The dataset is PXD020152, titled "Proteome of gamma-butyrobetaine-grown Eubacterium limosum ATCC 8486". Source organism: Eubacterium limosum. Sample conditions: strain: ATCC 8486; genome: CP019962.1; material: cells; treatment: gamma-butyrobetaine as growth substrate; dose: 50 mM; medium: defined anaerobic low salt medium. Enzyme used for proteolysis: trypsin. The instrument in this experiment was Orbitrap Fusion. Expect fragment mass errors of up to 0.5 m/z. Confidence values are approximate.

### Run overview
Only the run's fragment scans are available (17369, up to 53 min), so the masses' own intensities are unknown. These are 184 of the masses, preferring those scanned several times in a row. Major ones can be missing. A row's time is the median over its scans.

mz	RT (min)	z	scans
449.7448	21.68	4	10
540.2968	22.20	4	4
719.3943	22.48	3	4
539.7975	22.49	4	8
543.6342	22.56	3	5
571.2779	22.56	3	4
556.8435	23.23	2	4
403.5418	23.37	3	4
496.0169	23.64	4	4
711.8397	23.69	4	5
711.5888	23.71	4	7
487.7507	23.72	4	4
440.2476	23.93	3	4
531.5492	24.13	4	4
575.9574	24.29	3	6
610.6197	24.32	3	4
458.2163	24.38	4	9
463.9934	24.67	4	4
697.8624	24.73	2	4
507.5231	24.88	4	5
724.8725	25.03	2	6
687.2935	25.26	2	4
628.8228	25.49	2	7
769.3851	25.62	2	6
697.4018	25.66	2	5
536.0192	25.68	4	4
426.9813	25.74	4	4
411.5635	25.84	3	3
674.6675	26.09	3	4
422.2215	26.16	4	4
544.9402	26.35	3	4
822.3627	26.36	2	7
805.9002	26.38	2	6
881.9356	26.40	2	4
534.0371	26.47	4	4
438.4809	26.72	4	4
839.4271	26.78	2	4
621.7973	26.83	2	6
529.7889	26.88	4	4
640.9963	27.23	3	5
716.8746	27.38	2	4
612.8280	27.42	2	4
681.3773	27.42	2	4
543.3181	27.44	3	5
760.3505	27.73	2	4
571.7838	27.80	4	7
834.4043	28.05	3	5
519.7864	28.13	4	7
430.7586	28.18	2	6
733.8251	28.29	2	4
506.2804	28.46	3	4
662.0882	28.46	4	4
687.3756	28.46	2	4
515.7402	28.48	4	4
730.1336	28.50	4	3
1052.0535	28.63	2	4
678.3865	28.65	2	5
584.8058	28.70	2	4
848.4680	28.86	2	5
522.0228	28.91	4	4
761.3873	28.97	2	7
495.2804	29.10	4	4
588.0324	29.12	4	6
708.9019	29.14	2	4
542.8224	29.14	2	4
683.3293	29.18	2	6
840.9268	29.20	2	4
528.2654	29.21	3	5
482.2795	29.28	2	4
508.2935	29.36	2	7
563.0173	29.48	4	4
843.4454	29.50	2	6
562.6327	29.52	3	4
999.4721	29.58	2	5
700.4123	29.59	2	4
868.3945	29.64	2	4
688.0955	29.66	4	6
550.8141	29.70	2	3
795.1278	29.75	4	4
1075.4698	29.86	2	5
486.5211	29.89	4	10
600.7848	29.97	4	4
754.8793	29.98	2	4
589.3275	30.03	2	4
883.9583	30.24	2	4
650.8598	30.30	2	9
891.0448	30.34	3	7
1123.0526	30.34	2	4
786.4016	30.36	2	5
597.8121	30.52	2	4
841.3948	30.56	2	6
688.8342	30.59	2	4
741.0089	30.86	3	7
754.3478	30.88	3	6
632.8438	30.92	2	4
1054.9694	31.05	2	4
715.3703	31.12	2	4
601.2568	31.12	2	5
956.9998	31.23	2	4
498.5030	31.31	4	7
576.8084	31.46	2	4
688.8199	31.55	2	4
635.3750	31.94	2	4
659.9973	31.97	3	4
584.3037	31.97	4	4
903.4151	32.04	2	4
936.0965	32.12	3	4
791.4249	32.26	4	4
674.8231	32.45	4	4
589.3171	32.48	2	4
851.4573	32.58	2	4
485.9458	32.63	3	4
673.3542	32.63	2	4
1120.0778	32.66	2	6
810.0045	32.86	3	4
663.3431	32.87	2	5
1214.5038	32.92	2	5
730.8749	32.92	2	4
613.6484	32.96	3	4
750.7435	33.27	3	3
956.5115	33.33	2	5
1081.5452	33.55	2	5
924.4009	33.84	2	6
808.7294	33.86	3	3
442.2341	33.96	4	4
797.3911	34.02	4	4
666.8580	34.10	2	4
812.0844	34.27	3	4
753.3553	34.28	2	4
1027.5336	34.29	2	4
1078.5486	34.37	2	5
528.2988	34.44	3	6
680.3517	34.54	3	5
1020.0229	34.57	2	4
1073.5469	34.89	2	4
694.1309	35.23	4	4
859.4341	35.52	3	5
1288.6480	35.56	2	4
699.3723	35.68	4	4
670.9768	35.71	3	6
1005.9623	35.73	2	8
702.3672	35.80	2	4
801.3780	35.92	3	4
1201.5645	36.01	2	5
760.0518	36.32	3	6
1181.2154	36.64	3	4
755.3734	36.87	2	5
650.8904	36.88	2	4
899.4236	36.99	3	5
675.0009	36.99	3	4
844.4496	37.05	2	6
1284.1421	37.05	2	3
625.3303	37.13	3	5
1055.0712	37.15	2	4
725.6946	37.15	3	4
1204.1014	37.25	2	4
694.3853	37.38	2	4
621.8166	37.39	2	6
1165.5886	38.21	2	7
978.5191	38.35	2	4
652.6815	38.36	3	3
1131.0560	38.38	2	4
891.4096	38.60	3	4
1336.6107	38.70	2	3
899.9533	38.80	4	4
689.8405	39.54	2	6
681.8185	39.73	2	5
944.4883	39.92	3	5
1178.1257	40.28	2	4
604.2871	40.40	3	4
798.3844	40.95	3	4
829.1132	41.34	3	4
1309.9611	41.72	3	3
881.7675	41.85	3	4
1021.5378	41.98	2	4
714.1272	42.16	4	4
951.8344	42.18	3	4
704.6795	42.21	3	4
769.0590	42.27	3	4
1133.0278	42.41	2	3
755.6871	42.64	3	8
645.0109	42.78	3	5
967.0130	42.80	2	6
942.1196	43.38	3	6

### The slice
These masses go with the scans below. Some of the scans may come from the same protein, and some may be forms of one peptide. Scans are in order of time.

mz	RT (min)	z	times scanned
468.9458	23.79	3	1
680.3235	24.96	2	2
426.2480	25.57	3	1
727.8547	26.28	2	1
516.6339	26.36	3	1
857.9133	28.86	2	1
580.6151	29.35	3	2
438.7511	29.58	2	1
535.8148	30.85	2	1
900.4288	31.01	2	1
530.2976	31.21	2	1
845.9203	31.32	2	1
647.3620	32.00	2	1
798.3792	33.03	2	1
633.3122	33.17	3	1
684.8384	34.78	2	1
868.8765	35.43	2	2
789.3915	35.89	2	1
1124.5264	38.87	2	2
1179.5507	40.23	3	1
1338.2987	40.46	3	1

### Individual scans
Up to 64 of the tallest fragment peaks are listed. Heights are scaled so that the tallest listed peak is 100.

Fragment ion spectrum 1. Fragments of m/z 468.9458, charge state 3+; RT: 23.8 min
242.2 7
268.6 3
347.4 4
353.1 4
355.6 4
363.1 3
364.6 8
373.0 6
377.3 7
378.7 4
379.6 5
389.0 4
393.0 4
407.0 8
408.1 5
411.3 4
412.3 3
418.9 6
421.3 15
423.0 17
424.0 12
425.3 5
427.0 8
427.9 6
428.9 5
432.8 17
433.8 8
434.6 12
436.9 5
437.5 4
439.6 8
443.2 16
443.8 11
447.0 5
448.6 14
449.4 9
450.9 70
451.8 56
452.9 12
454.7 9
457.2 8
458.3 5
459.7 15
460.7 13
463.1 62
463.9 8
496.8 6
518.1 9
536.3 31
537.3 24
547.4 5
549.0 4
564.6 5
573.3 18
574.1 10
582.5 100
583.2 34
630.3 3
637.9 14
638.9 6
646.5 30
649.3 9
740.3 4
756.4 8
Interpretation: LKEVANTIFNKK [99%]
Assigned peaks: [(536.3, "y4"), (649.3, "y5"), (432.8, "y7(2+)"), (518.1, "y9(2+)"), (582.5, "y10(2+)"), (646.5, "y11(2+)"), (242.2, "b2"), (756.4, "b7"), (463.1, "prec-18(3+)")]

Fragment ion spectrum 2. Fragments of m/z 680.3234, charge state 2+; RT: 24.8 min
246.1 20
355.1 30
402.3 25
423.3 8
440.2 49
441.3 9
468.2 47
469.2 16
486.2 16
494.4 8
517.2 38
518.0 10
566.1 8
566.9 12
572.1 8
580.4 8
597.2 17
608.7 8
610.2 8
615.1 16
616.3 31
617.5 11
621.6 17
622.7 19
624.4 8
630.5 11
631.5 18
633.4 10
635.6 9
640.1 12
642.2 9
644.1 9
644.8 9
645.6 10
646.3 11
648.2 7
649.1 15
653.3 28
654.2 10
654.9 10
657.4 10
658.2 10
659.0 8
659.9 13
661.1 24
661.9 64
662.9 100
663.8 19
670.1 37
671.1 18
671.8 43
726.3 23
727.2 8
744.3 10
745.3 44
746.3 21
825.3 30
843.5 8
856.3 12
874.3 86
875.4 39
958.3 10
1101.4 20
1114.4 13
Interpretation: EENIEEVN(+0.98)GVAR [99%]
Assigned peaks: [(246.1, "y2"), (402.3, "y4"), (517.2, "y5"), (616.3, "y6"), (745.3, "y7"), (874.3, "y8"), (494.4, "y9(2+)"), (1101.4, "y10"), (486.2, "b4"), (615.1, "b5"), (744.3, "b6"), (958.3, "b8"), (1114.4, "b10"), (856.3, "y8-18"), (355.1, "b3-18"), (468.2, "b4-18"), (597.2, "b5-18"), (726.3, "b6-18"), (825.3, "b7-18"), (746.3, "y7 M+1"), (875.4, "y8 M+1")]

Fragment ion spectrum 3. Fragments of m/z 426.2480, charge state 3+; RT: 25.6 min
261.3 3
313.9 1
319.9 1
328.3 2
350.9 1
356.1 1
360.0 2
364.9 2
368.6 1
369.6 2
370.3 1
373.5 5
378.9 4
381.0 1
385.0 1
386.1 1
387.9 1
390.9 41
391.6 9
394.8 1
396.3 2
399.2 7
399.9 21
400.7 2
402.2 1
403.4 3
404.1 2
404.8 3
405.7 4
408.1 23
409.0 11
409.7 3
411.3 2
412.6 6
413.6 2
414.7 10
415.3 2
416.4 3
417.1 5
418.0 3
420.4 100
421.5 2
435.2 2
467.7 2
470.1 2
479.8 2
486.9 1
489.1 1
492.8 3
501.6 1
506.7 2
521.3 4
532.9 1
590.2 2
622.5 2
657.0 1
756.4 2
Interpretation: LKEVANTIFNK [90%]
Assigned peaks: [(408.1, "y3"), (521.3, "y4"), (378.9, "b7(2+)"), (435.2, "b8(2+)"), (420.4, "prec-18(3+)")]

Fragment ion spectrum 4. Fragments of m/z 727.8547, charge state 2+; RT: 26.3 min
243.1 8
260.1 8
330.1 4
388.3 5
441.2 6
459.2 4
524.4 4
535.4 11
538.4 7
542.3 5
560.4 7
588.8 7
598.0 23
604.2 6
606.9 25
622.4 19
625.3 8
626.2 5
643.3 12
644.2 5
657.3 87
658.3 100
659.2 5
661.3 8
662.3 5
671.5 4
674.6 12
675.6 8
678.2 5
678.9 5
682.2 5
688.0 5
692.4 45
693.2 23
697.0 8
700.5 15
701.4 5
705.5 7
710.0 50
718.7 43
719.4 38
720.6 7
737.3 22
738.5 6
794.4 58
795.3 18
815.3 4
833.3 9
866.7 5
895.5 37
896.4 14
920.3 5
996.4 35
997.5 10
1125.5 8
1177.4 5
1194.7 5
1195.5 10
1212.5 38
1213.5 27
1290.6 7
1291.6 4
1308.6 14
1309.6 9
Interpretation: unidentified

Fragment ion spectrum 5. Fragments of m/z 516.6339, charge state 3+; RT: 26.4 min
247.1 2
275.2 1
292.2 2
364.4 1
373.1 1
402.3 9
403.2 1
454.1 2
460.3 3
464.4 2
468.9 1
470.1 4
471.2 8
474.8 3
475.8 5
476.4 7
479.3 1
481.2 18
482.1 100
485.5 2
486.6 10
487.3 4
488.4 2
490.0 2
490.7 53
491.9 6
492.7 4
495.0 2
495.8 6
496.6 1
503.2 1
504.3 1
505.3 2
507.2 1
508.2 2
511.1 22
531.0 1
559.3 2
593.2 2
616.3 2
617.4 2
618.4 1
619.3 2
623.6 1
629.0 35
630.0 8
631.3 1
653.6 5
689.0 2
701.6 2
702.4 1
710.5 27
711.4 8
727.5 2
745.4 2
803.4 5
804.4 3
Interpretation: KYPVKEPFVELAK [99%]
Assigned peaks: [(460.3, "y4"), (803.4, "y7"), (402.3, "y7(2+)"), (629.0, "y11(2+)"), (710.5, "y12(2+)"), (616.3, "b5"), (471.2, "b4-17"), (727.5, "b6-18"), (804.4, "y7 M+1")]

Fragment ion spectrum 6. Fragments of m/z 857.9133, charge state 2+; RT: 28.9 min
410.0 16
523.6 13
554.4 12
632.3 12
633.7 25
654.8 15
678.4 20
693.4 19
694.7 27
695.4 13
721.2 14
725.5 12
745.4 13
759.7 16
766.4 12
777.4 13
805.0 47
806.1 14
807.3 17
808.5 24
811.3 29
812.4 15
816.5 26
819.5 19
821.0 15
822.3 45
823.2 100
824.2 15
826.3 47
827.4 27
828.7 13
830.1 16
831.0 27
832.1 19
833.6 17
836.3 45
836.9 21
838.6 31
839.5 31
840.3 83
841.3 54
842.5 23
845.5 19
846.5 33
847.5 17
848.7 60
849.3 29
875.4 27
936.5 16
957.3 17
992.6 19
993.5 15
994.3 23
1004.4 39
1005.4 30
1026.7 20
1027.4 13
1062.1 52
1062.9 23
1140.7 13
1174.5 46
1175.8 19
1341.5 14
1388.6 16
Interpretation: YYTIGLEENEEVQK [90%]
Assigned peaks: [(632.3, "y5"), (875.4, "y7"), (1004.4, "y8"), (1174.5, "y10"), (1388.6, "y12"), (840.3, "b7"), (1341.5, "b11"), (410.0, "b3-18"), (693.4, "b6-18"), (848.7, "prec-18(2+)"), (841.3, "b7 M+1"), (1005.4, "y8 M+1")]

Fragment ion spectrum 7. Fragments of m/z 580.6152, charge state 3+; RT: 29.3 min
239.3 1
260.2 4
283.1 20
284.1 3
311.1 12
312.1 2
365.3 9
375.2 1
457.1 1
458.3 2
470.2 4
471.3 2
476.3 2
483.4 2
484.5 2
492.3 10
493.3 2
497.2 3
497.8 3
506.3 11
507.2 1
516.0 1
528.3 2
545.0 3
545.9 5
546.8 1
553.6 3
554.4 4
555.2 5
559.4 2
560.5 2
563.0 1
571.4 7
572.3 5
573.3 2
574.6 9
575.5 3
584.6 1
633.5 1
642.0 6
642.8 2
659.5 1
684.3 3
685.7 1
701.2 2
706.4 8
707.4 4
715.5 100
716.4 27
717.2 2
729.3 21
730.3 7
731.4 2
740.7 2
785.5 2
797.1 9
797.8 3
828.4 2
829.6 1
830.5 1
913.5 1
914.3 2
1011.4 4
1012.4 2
Interpretation: FYFDTHTVPQEDLK [99%]
Assigned peaks: [(260.2, "y2"), (729.3, "y6"), (365.3, "y6(2+)"), (642.0, "y11(2+)"), (715.5, "y12(2+)"), (797.1, "y13(2+)"), (311.1, "b2"), (1011.4, "b8"), (506.3, "b8(2+)"), (706.4, "y12-18(2+)"), (497.2, "b8-18(2+)"), (283.1, "a2"), (574.6, "prec-18(3+)"), (730.3, "y6 M+1"), (1012.4, "b8 M+1")]

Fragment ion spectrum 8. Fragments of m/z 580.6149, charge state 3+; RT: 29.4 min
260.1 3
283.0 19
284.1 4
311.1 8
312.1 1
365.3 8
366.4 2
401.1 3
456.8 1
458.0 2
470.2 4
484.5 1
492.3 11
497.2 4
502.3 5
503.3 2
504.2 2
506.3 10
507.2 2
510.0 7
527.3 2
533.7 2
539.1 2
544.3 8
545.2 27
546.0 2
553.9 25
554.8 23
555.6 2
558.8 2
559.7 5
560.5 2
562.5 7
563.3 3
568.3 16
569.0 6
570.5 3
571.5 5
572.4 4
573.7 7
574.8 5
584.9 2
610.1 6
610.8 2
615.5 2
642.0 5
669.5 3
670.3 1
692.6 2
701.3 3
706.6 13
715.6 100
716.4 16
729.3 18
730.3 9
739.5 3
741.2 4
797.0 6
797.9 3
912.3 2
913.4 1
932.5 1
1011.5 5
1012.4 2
Same precursor as scan 7 and at about the same time. Recurring here: scan 7's b2, b8, b8(2+), y2, y6, y11(2+), y12(2+) and y13(2+).
Interpretation: FYFDTHTVPQEDLK [99%]
Assigned peaks: [(260.1, "y2"), (729.3, "y6"), (642.0, "y11(2+)"), (715.6, "y12(2+)"), (797.0, "y13(2+)"), (311.1, "b2"), (912.3, "b7"), (1011.5, "b8"), (506.3, "b8(2+)"), (706.6, "y12-18(2+)"), (283.0, "a2"), (545.2, "a4"), (730.3, "y6 M+1"), (913.4, "b7 M+1"), (1012.4, "b8 M+1")]

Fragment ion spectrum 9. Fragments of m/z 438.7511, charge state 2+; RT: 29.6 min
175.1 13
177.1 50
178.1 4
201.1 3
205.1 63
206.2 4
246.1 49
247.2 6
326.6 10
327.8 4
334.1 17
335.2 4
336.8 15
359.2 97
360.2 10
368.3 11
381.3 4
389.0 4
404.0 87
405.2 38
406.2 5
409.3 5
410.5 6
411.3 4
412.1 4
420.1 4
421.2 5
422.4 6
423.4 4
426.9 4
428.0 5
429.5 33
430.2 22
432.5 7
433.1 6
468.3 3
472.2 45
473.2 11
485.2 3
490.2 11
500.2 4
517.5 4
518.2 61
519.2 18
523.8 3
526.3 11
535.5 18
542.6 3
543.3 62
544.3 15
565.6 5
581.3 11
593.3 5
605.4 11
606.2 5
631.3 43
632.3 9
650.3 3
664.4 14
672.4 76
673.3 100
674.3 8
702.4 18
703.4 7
Interpretation: GFEALIAR [99%]
Assigned peaks: [(175.1, "y1"), (246.1, "y2"), (359.2, "y3"), (472.2, "y4"), (543.3, "y5"), (672.4, "y6"), (336.8, "y6(2+)"), (205.1, "b2"), (334.1, "b3"), (518.2, "b5"), (631.3, "b6"), (702.4, "b7"), (526.3, "y5-17"), (500.2, "b5-18"), (177.1, "a2"), (490.2, "a5"), (429.5, "prec-18(2+)"), (360.2, "y3 M+1"), (473.2, "y4 M+1"), (519.2, "b5 M+1"), (544.3, "y5 M+1"), (632.3, "b6 M+1"), (703.4, "b7 M+1")]

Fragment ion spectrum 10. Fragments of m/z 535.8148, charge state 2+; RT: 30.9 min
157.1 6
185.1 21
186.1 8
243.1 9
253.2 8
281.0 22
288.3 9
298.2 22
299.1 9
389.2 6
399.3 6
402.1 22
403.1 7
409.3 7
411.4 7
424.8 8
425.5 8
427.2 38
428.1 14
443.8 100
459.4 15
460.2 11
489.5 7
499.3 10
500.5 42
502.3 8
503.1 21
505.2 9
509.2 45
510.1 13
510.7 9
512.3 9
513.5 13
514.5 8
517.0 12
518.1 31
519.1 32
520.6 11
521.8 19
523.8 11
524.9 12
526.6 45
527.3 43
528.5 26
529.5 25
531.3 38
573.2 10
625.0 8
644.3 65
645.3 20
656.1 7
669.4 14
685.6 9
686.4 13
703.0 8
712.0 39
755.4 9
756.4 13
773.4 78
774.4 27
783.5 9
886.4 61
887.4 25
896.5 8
Interpretation: ALLEIENIR [99%]
Assigned peaks: [(288.3, "y2"), (402.1, "y3"), (531.3, "y4"), (644.3, "y5"), (773.4, "y6"), (886.4, "y7"), (443.8, "y7(2+)"), (500.5, "y8(2+)"), (185.1, "b2"), (298.2, "b3"), (427.2, "b4"), (669.4, "b6"), (783.5, "b7"), (896.5, "b8"), (756.4, "y6-17"), (409.3, "b4-18"), (399.3, "a4"), (512.3, "a5"), (755.4, "y6-18 or a7"), (526.6, "prec-18(2+)"), (403.1, "y3 M+1"), (428.1, "b4 M+1"), (645.3, "y5 M+1"), (774.4, "y6 M+1"), (887.4, "y7 M+1")]

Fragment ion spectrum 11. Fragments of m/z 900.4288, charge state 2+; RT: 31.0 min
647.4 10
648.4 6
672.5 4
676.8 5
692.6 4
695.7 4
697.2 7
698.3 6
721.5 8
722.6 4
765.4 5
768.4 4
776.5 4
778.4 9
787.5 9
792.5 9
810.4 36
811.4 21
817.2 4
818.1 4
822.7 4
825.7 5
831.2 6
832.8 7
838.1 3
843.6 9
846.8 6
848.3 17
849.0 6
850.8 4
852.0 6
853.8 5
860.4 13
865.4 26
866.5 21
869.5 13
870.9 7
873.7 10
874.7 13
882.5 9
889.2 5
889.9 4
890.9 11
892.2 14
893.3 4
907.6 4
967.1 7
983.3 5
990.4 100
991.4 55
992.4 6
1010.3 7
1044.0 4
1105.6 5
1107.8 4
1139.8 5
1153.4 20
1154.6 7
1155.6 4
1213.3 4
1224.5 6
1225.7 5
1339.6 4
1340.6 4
Interpretation: ILAYDAYPN(+0.98)GSVADMAK [95%]
Assigned peaks: [(721.5, "y7"), (778.4, "y8"), (990.4, "y10"), (1153.4, "y11"), (1224.5, "y12"), (1339.6, "y13"), (787.5, "y15(2+)"), (647.4, "b6"), (810.4, "b7"), (907.6, "b8"), (792.5, "b7-18"), (722.6, "y7 M+1"), (811.4, "b7 M+1"), (991.4, "y10 M+1"), (1154.6, "y11 M+1"), (1225.7, "y12 M+1"), (1340.6, "y13 M+1")]

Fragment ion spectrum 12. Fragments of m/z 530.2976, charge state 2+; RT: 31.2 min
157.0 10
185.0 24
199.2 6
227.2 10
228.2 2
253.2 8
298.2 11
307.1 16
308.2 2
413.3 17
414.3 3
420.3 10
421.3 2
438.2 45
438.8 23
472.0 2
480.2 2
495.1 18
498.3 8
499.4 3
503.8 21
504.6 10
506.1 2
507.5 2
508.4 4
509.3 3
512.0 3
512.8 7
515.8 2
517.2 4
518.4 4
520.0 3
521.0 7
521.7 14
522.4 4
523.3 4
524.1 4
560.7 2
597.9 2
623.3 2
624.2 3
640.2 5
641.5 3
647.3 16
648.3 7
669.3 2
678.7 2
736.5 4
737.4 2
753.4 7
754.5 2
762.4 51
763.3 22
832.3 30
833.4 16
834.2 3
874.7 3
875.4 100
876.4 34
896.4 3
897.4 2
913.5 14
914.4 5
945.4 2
Interpretation: ALLDLNIC(+57.02)K [99%]
Assigned peaks: [(307.1, "y2"), (420.3, "y3"), (647.3, "y5"), (762.4, "y6"), (875.4, "y7"), (438.2, "y7(2+)"), (495.1, "y8(2+)"), (185.0, "b2"), (298.2, "b3"), (413.3, "b4"), (640.2, "b6"), (753.4, "b7"), (913.5, "b8"), (517.2, "y4-17"), (508.4, "b5-18"), (623.3, "b6-17"), (736.5, "b7-17"), (896.4, "b8-17"), (157.0, "a2"), (498.3, "a5"), (414.3, "b4 M+1"), (421.3, "y3 M+1"), (648.3, "y5 M+1"), (737.4, "b7-17 M+1"), (754.5, "b7 M+1"), (763.3, "y6 M+1"), (876.4, "y7 M+1"), (914.4, "b8 M+1")]

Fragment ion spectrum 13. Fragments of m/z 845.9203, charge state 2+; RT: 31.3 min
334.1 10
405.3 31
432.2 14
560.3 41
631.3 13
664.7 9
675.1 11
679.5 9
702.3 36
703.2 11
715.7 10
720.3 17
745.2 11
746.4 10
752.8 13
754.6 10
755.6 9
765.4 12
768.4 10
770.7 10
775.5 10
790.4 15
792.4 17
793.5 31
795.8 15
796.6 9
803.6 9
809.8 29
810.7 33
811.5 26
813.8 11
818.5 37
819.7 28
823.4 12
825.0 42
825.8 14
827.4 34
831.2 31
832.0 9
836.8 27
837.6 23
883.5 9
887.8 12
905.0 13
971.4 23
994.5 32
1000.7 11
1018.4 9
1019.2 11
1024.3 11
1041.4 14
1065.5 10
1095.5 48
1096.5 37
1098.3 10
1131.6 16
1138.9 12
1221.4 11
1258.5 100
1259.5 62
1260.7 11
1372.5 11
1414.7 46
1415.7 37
Interpretation: YIGVYTYEAAGALGDK [99%]
Assigned peaks: [(432.2, "y4"), (560.3, "y6"), (631.3, "y7"), (702.3, "y8"), (994.5, "y10"), (1095.5, "y11"), (1258.5, "y12"), (1414.7, "y14"), (334.1, "b3"), (1131.6, "b10"), (971.4, "b8-18"), (405.3, "a4"), (679.5, "y13(2+) or b6-18"), (836.8, "prec-18(2+)"), (703.2, "y8 M+1"), (1096.5, "y11 M+1"), (1259.5, "y12 M+1"), (1415.7, "y14 M+1")]

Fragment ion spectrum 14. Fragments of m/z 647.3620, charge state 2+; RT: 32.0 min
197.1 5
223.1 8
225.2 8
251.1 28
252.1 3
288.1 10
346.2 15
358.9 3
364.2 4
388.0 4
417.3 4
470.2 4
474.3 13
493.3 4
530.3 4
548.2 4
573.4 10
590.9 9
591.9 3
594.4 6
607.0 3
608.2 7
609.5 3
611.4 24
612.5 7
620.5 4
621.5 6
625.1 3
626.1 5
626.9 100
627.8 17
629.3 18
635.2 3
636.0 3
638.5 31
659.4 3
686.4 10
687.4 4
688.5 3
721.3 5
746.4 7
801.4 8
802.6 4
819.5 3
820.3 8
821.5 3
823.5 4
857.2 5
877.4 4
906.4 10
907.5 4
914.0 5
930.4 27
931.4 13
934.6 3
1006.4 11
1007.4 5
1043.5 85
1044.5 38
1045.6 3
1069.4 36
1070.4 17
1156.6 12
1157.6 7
Interpretation: HLIEDIVGEIR [99%]
Assigned peaks: [(288.1, "y2"), (417.3, "y3"), (474.3, "y4"), (573.4, "y5"), (686.4, "y6"), (801.4, "y7"), (930.4, "y8"), (1043.5, "y9"), (1156.6, "y10"), (251.1, "b2"), (364.2, "b3"), (493.3, "b4"), (608.2, "b5"), (721.3, "b6"), (820.3, "b7"), (877.4, "b8"), (1006.4, "b9"), (346.2, "b3-18"), (223.1, "a2"), (638.5, "prec-18(2+)"), (687.4, "y6 M+1"), (802.6, "y7 M+1"), (821.5, "b7 M+1"), (931.4, "y8 M+1"), (1007.4, "b9 M+1"), (1044.5, "y9 M+1"), (1157.6, "y10 M+1")]

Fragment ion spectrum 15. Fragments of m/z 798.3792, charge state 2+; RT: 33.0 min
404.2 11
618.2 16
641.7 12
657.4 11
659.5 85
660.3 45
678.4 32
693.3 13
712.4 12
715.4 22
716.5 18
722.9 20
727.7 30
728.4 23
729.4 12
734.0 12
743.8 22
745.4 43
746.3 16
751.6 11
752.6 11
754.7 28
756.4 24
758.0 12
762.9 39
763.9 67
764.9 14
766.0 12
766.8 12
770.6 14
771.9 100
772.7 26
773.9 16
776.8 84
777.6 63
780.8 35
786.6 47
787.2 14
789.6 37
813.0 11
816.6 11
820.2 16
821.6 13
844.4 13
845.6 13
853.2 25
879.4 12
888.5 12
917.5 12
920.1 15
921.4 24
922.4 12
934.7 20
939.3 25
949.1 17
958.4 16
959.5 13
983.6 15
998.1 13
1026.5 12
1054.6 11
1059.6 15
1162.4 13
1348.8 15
Interpretation: SC(+57.02)SVLQTMADVTGAR [90%]
Assigned peaks: [(404.2, "y4"), (618.2, "y6"), (921.4, "y9"), (1348.8, "y13"), (657.4, "b6-18"), (789.6, "prec-18(2+)"), (922.4, "y9 M+1")]

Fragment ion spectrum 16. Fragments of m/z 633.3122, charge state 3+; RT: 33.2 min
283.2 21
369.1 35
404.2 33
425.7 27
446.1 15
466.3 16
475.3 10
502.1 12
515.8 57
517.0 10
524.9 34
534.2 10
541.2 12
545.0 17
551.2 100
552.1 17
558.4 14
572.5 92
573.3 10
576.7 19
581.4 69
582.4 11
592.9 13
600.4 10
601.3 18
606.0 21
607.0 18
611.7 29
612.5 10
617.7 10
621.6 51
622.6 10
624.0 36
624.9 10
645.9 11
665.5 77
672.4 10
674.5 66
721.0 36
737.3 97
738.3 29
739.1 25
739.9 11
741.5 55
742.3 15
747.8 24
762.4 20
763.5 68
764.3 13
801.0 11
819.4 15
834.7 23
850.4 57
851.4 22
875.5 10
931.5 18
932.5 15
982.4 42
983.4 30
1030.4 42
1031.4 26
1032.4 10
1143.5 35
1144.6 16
Interpretation: ETGEPLHNAVLWFDNR [99%]
Assigned peaks: [(404.2, "y3"), (551.2, "y4"), (737.3, "y5"), (850.4, "y6"), (425.7, "y6(2+)"), (741.5, "y12(2+)"), (834.7, "y14(2+)"), (524.9, "b10(2+)"), (581.4, "b11(2+)"), (674.5, "b12(2+)"), (747.8, "b13(2+)"), (534.2, "y4-17"), (515.8, "b10-18(2+)"), (572.5, "b11-18(2+)"), (665.5, "b12-18(2+)"), (475.3, "b9(2+) or y7(2+)"), (931.5, "y7-18 or b9-18"), (552.1, "y4 M+1"), (738.3, "y5 M+1"), (851.4, "y6 M+1")]

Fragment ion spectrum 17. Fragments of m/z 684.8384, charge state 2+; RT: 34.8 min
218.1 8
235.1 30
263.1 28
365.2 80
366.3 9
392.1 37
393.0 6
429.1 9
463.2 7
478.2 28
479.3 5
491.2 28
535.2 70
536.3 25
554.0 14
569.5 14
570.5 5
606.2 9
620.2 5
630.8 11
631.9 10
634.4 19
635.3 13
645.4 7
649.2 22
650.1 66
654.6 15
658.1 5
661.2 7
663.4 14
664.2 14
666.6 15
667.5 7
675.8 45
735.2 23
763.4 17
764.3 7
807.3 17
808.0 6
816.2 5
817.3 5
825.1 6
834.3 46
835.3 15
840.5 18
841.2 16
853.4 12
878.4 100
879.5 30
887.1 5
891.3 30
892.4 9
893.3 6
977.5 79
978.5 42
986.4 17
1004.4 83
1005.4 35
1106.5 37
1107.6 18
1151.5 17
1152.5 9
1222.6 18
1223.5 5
Interpretation: DFEVDEVGIFAK [99%]
Assigned peaks: [(218.1, "y2"), (365.2, "y3"), (478.2, "y4"), (535.2, "y5"), (634.4, "y6"), (763.4, "y7"), (878.4, "y8"), (977.5, "y9"), (1106.5, "y10"), (554.0, "y10(2+)"), (263.1, "b2"), (392.1, "b3"), (491.2, "b4"), (606.2, "b5"), (735.2, "b6"), (834.3, "b7"), (891.3, "b8"), (1004.4, "b9"), (1151.5, "b10"), (1222.6, "b11"), (816.2, "b7-18"), (817.3, "b7-17"), (986.4, "b9-18"), (235.1, "a2"), (463.2, "a4"), (675.8, "prec-18(2+)"), (366.3, "y3 M+1"), (393.0, "b3 M+1"), (479.3, "y4 M+1"), (536.3, "y5 M+1"), (764.3, "y7 M+1"), (835.3, "b7 M+1"), (879.5, "y8 M+1"), (892.4, "b8 M+1"), (978.5, "y9 M+1"), (1005.4, "b9 M+1"), (1107.6, "y10 M+1"), (1152.5, "b10 M+1"), (1223.5, "b11 M+1")]

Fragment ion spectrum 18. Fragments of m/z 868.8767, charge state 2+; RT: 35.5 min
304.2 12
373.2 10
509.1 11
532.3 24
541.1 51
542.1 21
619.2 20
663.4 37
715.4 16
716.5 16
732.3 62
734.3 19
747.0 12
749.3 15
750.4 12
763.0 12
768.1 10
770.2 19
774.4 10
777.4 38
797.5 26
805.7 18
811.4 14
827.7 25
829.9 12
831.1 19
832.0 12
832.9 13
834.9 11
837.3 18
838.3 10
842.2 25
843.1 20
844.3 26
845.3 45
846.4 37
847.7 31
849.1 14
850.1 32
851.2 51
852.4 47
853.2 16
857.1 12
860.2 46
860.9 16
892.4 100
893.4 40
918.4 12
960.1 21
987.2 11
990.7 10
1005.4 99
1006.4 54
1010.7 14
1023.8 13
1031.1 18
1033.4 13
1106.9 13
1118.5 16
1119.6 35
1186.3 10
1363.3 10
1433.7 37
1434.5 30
Interpretation: DMEDQILDNMDIER [99%]
Assigned peaks: [(304.2, "y2"), (532.3, "y4"), (663.4, "y5"), (777.4, "y6"), (892.4, "y7"), (1005.4, "y8"), (1118.5, "y9"), (811.4, "y13(2+)"), (619.2, "b5"), (732.3, "b6"), (845.3, "b7"), (1433.7, "b12"), (715.4, "b6-17"), (860.2, "prec-18(2+)"), (893.4, "y7 M+1"), (1006.4, "y8 M+1"), (1434.5, "b12 M+1")]

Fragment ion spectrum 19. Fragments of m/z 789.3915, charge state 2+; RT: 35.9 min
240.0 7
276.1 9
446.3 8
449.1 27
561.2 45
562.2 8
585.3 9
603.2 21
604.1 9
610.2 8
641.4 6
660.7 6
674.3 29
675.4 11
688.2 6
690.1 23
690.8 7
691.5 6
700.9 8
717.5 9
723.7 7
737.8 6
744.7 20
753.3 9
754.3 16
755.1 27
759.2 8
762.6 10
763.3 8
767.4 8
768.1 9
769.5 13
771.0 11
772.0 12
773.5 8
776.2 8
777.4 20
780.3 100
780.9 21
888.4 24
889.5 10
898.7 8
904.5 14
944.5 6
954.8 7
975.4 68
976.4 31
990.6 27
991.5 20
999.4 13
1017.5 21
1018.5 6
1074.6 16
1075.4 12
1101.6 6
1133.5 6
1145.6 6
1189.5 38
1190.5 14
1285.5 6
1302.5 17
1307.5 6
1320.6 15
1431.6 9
Interpretation: GSLMDVSDVIDGIEK [99%]
Assigned peaks: [(276.1, "y2"), (446.3, "y4"), (561.2, "y5"), (674.3, "y6"), (888.4, "y8"), (975.4, "y9"), (1074.6, "y10"), (1189.5, "y11"), (1320.6, "y12"), (660.7, "y12(2+)"), (717.5, "y13(2+)"), (603.2, "b6"), (690.1, "b7"), (904.5, "b9"), (1017.5, "b10"), (1302.5, "b13"), (1431.6, "b14"), (240.0, "b3-18"), (585.3, "b6-18"), (999.4, "b10-18"), (1285.5, "b13-17"), (780.3, "prec-18(2+)"), (562.2, "y5 M+1"), (604.1, "b6 M+1"), (675.4, "y6 M+1"), (889.5, "y8 M+1"), (976.4, "y9 M+1"), (1018.5, "b10 M+1"), (1075.4, "y10 M+1"), (1190.5, "y11 M+1")]

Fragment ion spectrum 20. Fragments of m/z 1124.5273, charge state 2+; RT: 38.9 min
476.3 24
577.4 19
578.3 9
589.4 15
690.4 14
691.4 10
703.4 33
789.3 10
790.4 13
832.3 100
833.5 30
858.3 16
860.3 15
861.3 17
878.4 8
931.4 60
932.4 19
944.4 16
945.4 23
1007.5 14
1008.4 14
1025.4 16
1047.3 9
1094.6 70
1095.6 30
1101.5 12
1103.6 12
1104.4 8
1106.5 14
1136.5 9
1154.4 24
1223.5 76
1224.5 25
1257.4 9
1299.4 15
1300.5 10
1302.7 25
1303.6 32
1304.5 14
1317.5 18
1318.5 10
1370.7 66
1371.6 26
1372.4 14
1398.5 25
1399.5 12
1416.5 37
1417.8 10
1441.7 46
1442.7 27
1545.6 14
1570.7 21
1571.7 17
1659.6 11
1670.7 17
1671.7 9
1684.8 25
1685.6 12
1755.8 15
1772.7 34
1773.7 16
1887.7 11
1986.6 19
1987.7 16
Interpretation: TLDAYNEAFEYVENLDVSR [99%]
Assigned peaks: [(476.3, "y4"), (589.4, "y5"), (703.4, "y6"), (832.3, "y7"), (931.4, "y8"), (1094.6, "y9"), (1223.5, "y10"), (1370.7, "y11"), (1441.7, "y12"), (1570.7, "y13"), (1684.8, "y14"), (878.4, "b8"), (1025.4, "b9"), (1154.4, "b10"), (1317.5, "b11"), (1416.5, "b12"), (1545.6, "b13"), (1659.6, "b14"), (1772.7, "b15"), (1887.7, "b16"), (789.3, "b7-18"), (790.4, "b7-17"), (860.3, "b8-18"), (861.3, "b8-17"), (1007.5, "b9-18"), (1136.5, "b10-18"), (1299.4, "b11-18"), (1755.8, "b15-17"), (833.5, "y7 M+1"), (932.4, "y8 M+1"), (1095.6, "y9 M+1"), (1224.5, "y10 M+1"), (1318.5, "b11 M+1"), (1371.6, "y11 M+1"), (1442.7, "y12 M+1"), (1571.7, "y13 M+1"), (1685.6, "y14 M+1"), (1773.7, "b15 M+1")]

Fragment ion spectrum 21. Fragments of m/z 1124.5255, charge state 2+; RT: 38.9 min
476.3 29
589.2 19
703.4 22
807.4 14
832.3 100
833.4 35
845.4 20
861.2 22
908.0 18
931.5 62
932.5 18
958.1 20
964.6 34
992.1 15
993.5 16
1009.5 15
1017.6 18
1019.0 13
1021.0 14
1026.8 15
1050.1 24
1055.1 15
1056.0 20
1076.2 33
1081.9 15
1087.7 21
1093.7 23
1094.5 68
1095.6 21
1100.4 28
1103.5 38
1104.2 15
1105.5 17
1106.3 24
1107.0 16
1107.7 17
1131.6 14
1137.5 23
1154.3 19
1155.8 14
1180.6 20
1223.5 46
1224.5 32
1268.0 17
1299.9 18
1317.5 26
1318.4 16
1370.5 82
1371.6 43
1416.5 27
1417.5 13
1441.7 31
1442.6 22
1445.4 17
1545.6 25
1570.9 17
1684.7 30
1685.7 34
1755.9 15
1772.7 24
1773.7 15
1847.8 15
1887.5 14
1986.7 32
The same precursor as scan 20 and at about the same time. The peaks in common include scan 20's y6, y7, y8, y9, y10, y11, y12 and y14.
Interpretation: TLDAYNEAFEYVENLDVSR [99%]
Assigned peaks: [(589.2, "y5"), (703.4, "y6"), (832.3, "y7"), (931.5, "y8"), (1094.5, "y9"), (1223.5, "y10"), (1370.5, "y11"), (1441.7, "y12"), (1684.7, "y14"), (1847.8, "y15"), (1017.6, "y17(2+)"), (807.4, "b7"), (1154.3, "b10"), (1317.5, "b11"), (1416.5, "b12"), (1545.6, "b13"), (1772.7, "b15"), (1986.7, "b17"), (861.2, "b8-17"), (1137.5, "b10-17"), (833.4, "y7 M+1"), (932.5, "y8 M+1"), (1095.6, "y9 M+1"), (1224.5, "y10 M+1"), (1318.4, "b11 M+1"), (1371.6, "y11 M+1"), (1417.5, "b12 M+1"), (1442.6, "y12 M+1"), (1685.7, "y14 M+1"), (1773.7, "b15 M+1")]

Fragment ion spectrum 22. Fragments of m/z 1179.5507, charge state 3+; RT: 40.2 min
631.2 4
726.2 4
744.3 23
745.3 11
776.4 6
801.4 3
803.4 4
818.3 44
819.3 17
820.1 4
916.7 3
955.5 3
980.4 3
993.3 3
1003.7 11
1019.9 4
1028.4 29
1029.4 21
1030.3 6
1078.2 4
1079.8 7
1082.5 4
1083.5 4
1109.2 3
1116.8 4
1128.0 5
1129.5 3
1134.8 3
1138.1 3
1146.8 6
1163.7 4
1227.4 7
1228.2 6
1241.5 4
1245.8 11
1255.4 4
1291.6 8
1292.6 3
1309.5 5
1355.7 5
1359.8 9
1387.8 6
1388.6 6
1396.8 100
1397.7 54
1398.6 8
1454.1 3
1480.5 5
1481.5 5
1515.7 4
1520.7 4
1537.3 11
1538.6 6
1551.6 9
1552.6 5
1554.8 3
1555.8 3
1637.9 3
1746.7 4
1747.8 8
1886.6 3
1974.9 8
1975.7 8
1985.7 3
Interpretation: ADIDSEIPIQVPFEEMAVASDSYPIPSDEDQK selected as M+1 [90%]
Assigned peaks: [(818.3, "y7"), (1028.4, "y9"), (1480.5, "y13"), (1551.6, "y14"), (776.4, "y14(2+)"), (1227.4, "y22(2+)"), (1291.6, "y23(2+)"), (1396.8, "y25(2+)"), (631.2, "b6"), (744.3, "b7"), (1082.5, "b10"), (1554.8, "b14"), (1359.8, "b25(2+)"), (726.2, "b7-18"), (1245.8, "b23-18(2+)"), (745.3, "b7 M+1"), (819.3, "y7 M+1"), (1029.4, "y9 M+1"), (1481.5, "y13 M+1"), (1552.6, "y14 M+1"), (1555.8, "b14 M+1")]

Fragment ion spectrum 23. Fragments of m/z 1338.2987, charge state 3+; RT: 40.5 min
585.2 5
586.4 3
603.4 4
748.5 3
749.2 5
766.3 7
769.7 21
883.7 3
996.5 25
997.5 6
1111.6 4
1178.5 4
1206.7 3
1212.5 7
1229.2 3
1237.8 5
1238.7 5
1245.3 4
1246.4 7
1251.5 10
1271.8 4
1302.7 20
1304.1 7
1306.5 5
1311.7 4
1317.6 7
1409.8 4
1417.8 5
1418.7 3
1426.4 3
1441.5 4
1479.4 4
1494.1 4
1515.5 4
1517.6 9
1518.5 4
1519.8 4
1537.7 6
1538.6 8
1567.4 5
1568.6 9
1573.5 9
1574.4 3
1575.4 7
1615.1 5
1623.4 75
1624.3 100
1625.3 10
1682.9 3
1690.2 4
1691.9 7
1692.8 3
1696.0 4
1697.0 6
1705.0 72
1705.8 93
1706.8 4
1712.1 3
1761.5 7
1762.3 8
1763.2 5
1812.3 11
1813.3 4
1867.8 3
Interpretation: IFQTLYPDSIYGEESGGYPEN(+0.98)IPDLTFEDFAAFHK selected as M+1 [80%] or IFQTLYPDSIYGEESGGYPENIPDLTFEDFAAFHK selected as M+2 [10%]
Assigned peaks (top candidate): [(1111.6, "y9"), (1212.5, "y10"), (1537.7, "y13"), (769.7, "y13(2+)"), (996.5, "y17(2+)"), (1417.8, "y25(2+)"), (1517.6, "y27(2+)"), (1623.4, "y29(2+)"), (1705.0, "y30(2+)"), (1762.3, "y31(2+)"), (1812.3, "y32(2+)"), (1251.5, "y33(3+)"), (603.4, "b5"), (766.3, "b6"), (585.2, "b5-18")]

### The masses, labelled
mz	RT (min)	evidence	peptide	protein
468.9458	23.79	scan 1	LKEVANTIFNKK	Peptidase M16 (A0AAC9W358)
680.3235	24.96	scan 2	EENIEEVN(+0.98)GVAR	Peptidase M16 (A0AAC9W358)
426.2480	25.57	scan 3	LKEVANTIFNK	Peptidase M16 (A0AAC9W358)
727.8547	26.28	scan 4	unassigned	-
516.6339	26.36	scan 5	KYPVKEPFVELAK	Peptidase M16 (A0AAC9W358)
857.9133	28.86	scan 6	YYTIGLEENEEVQK	whiA
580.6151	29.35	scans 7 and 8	FYFDTHTVPQEDLK	Peptidase M16 (A0AAC9W358)
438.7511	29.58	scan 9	GFEALIAR	Peptidase M16 (A0AAC9W358)
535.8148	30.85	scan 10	ALLEIENIR	whiA
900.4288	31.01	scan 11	ILAYDAYPN(+0.98)GSVADMAK	D-isomer specific 2-hydroxyacid dehydrogenase family protein (A0ABT5UN98)
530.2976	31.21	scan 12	ALLDLNIC(+57.02)K	Peptidase M16 (A0AAC9W358)
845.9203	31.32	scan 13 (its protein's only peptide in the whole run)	YIGVYTYEAAGALGDK	Magnesium transporter (A0AAC9W370) (rests on one peptide)
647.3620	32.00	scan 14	HLIEDIVGEIR	Peptidase M16 (A0AAC9W358)
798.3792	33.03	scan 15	SC(+57.02)SVLQTMADVTGAR	ATP:glycerol 3-phosphotransferase (A0AAC9QYD3)
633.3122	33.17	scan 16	ETGEPLHNAVLWFDNR	ATP:glycerol 3-phosphotransferase (A0AAC9QYD3)
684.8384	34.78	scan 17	DFEVDEVGIFAK	lepA
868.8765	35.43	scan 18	DMEDQILDNMDIER	lepA
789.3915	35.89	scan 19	GSLMDVSDVIDGIEK	D-isomer specific 2-hydroxyacid dehydrogenase family protein (A0ABT5UN98)
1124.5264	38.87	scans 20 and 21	TLDAYNEAFEYVENLDVSR	Peptidase M16 (A0AAC9W358)
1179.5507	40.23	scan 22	ADIDSEIPIQVPFEEMAVASDSYPIPSDEDQK selected as M+1	Peptidase M16 (A0AAC9W358)
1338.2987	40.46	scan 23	IFQTLYPDSIYGEESGGYPEN(+0.98)IPDLTFEDFAAFHK selected as M+1 (uncertain)	Peptidase M16 (A0AAC9W358)

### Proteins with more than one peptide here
- Scans 1, 2, 3, 5, 7, 8, 9, 12, 14, 20, 21, 22 and 23: 11 peptides of Peptidase M16 (B2M23_10215, A0AAC9W358). These scans cover residues 22-33, 84-96, 188-222, 258-289, 330-338, 449-456, 567-580, 664-674, 734-745 and 867-885 of its 979 residues.
- Scans 6 and 10: 2 peptides of Probable cell division protein WhiA (whiA, A0AAC9QVG5). These scans cover residues 86-99 and 210-218 of its 318 residues.
- Scans 11 and 19: 2 peptides of D-isomer specific 2-hydroxyacid dehydrogenase family protein (PTZ04_09110, A0ABT5UN98). These scans cover residues 170-186 and 234-248 of its 328 residues.
- Scans 15 and 16: 2 peptides of ATP:glycerol 3-phosphotransferase (B2M23_11995, A0AAC9QYD3). These scans cover residues 91-106 and 412-426 of its 494 residues.
- Scans 17 and 18: 2 peptides of Elongation factor 4 (lepA, A0AAC9QU08). These scans cover residues 39-52 and 235-246 of its 601 residues.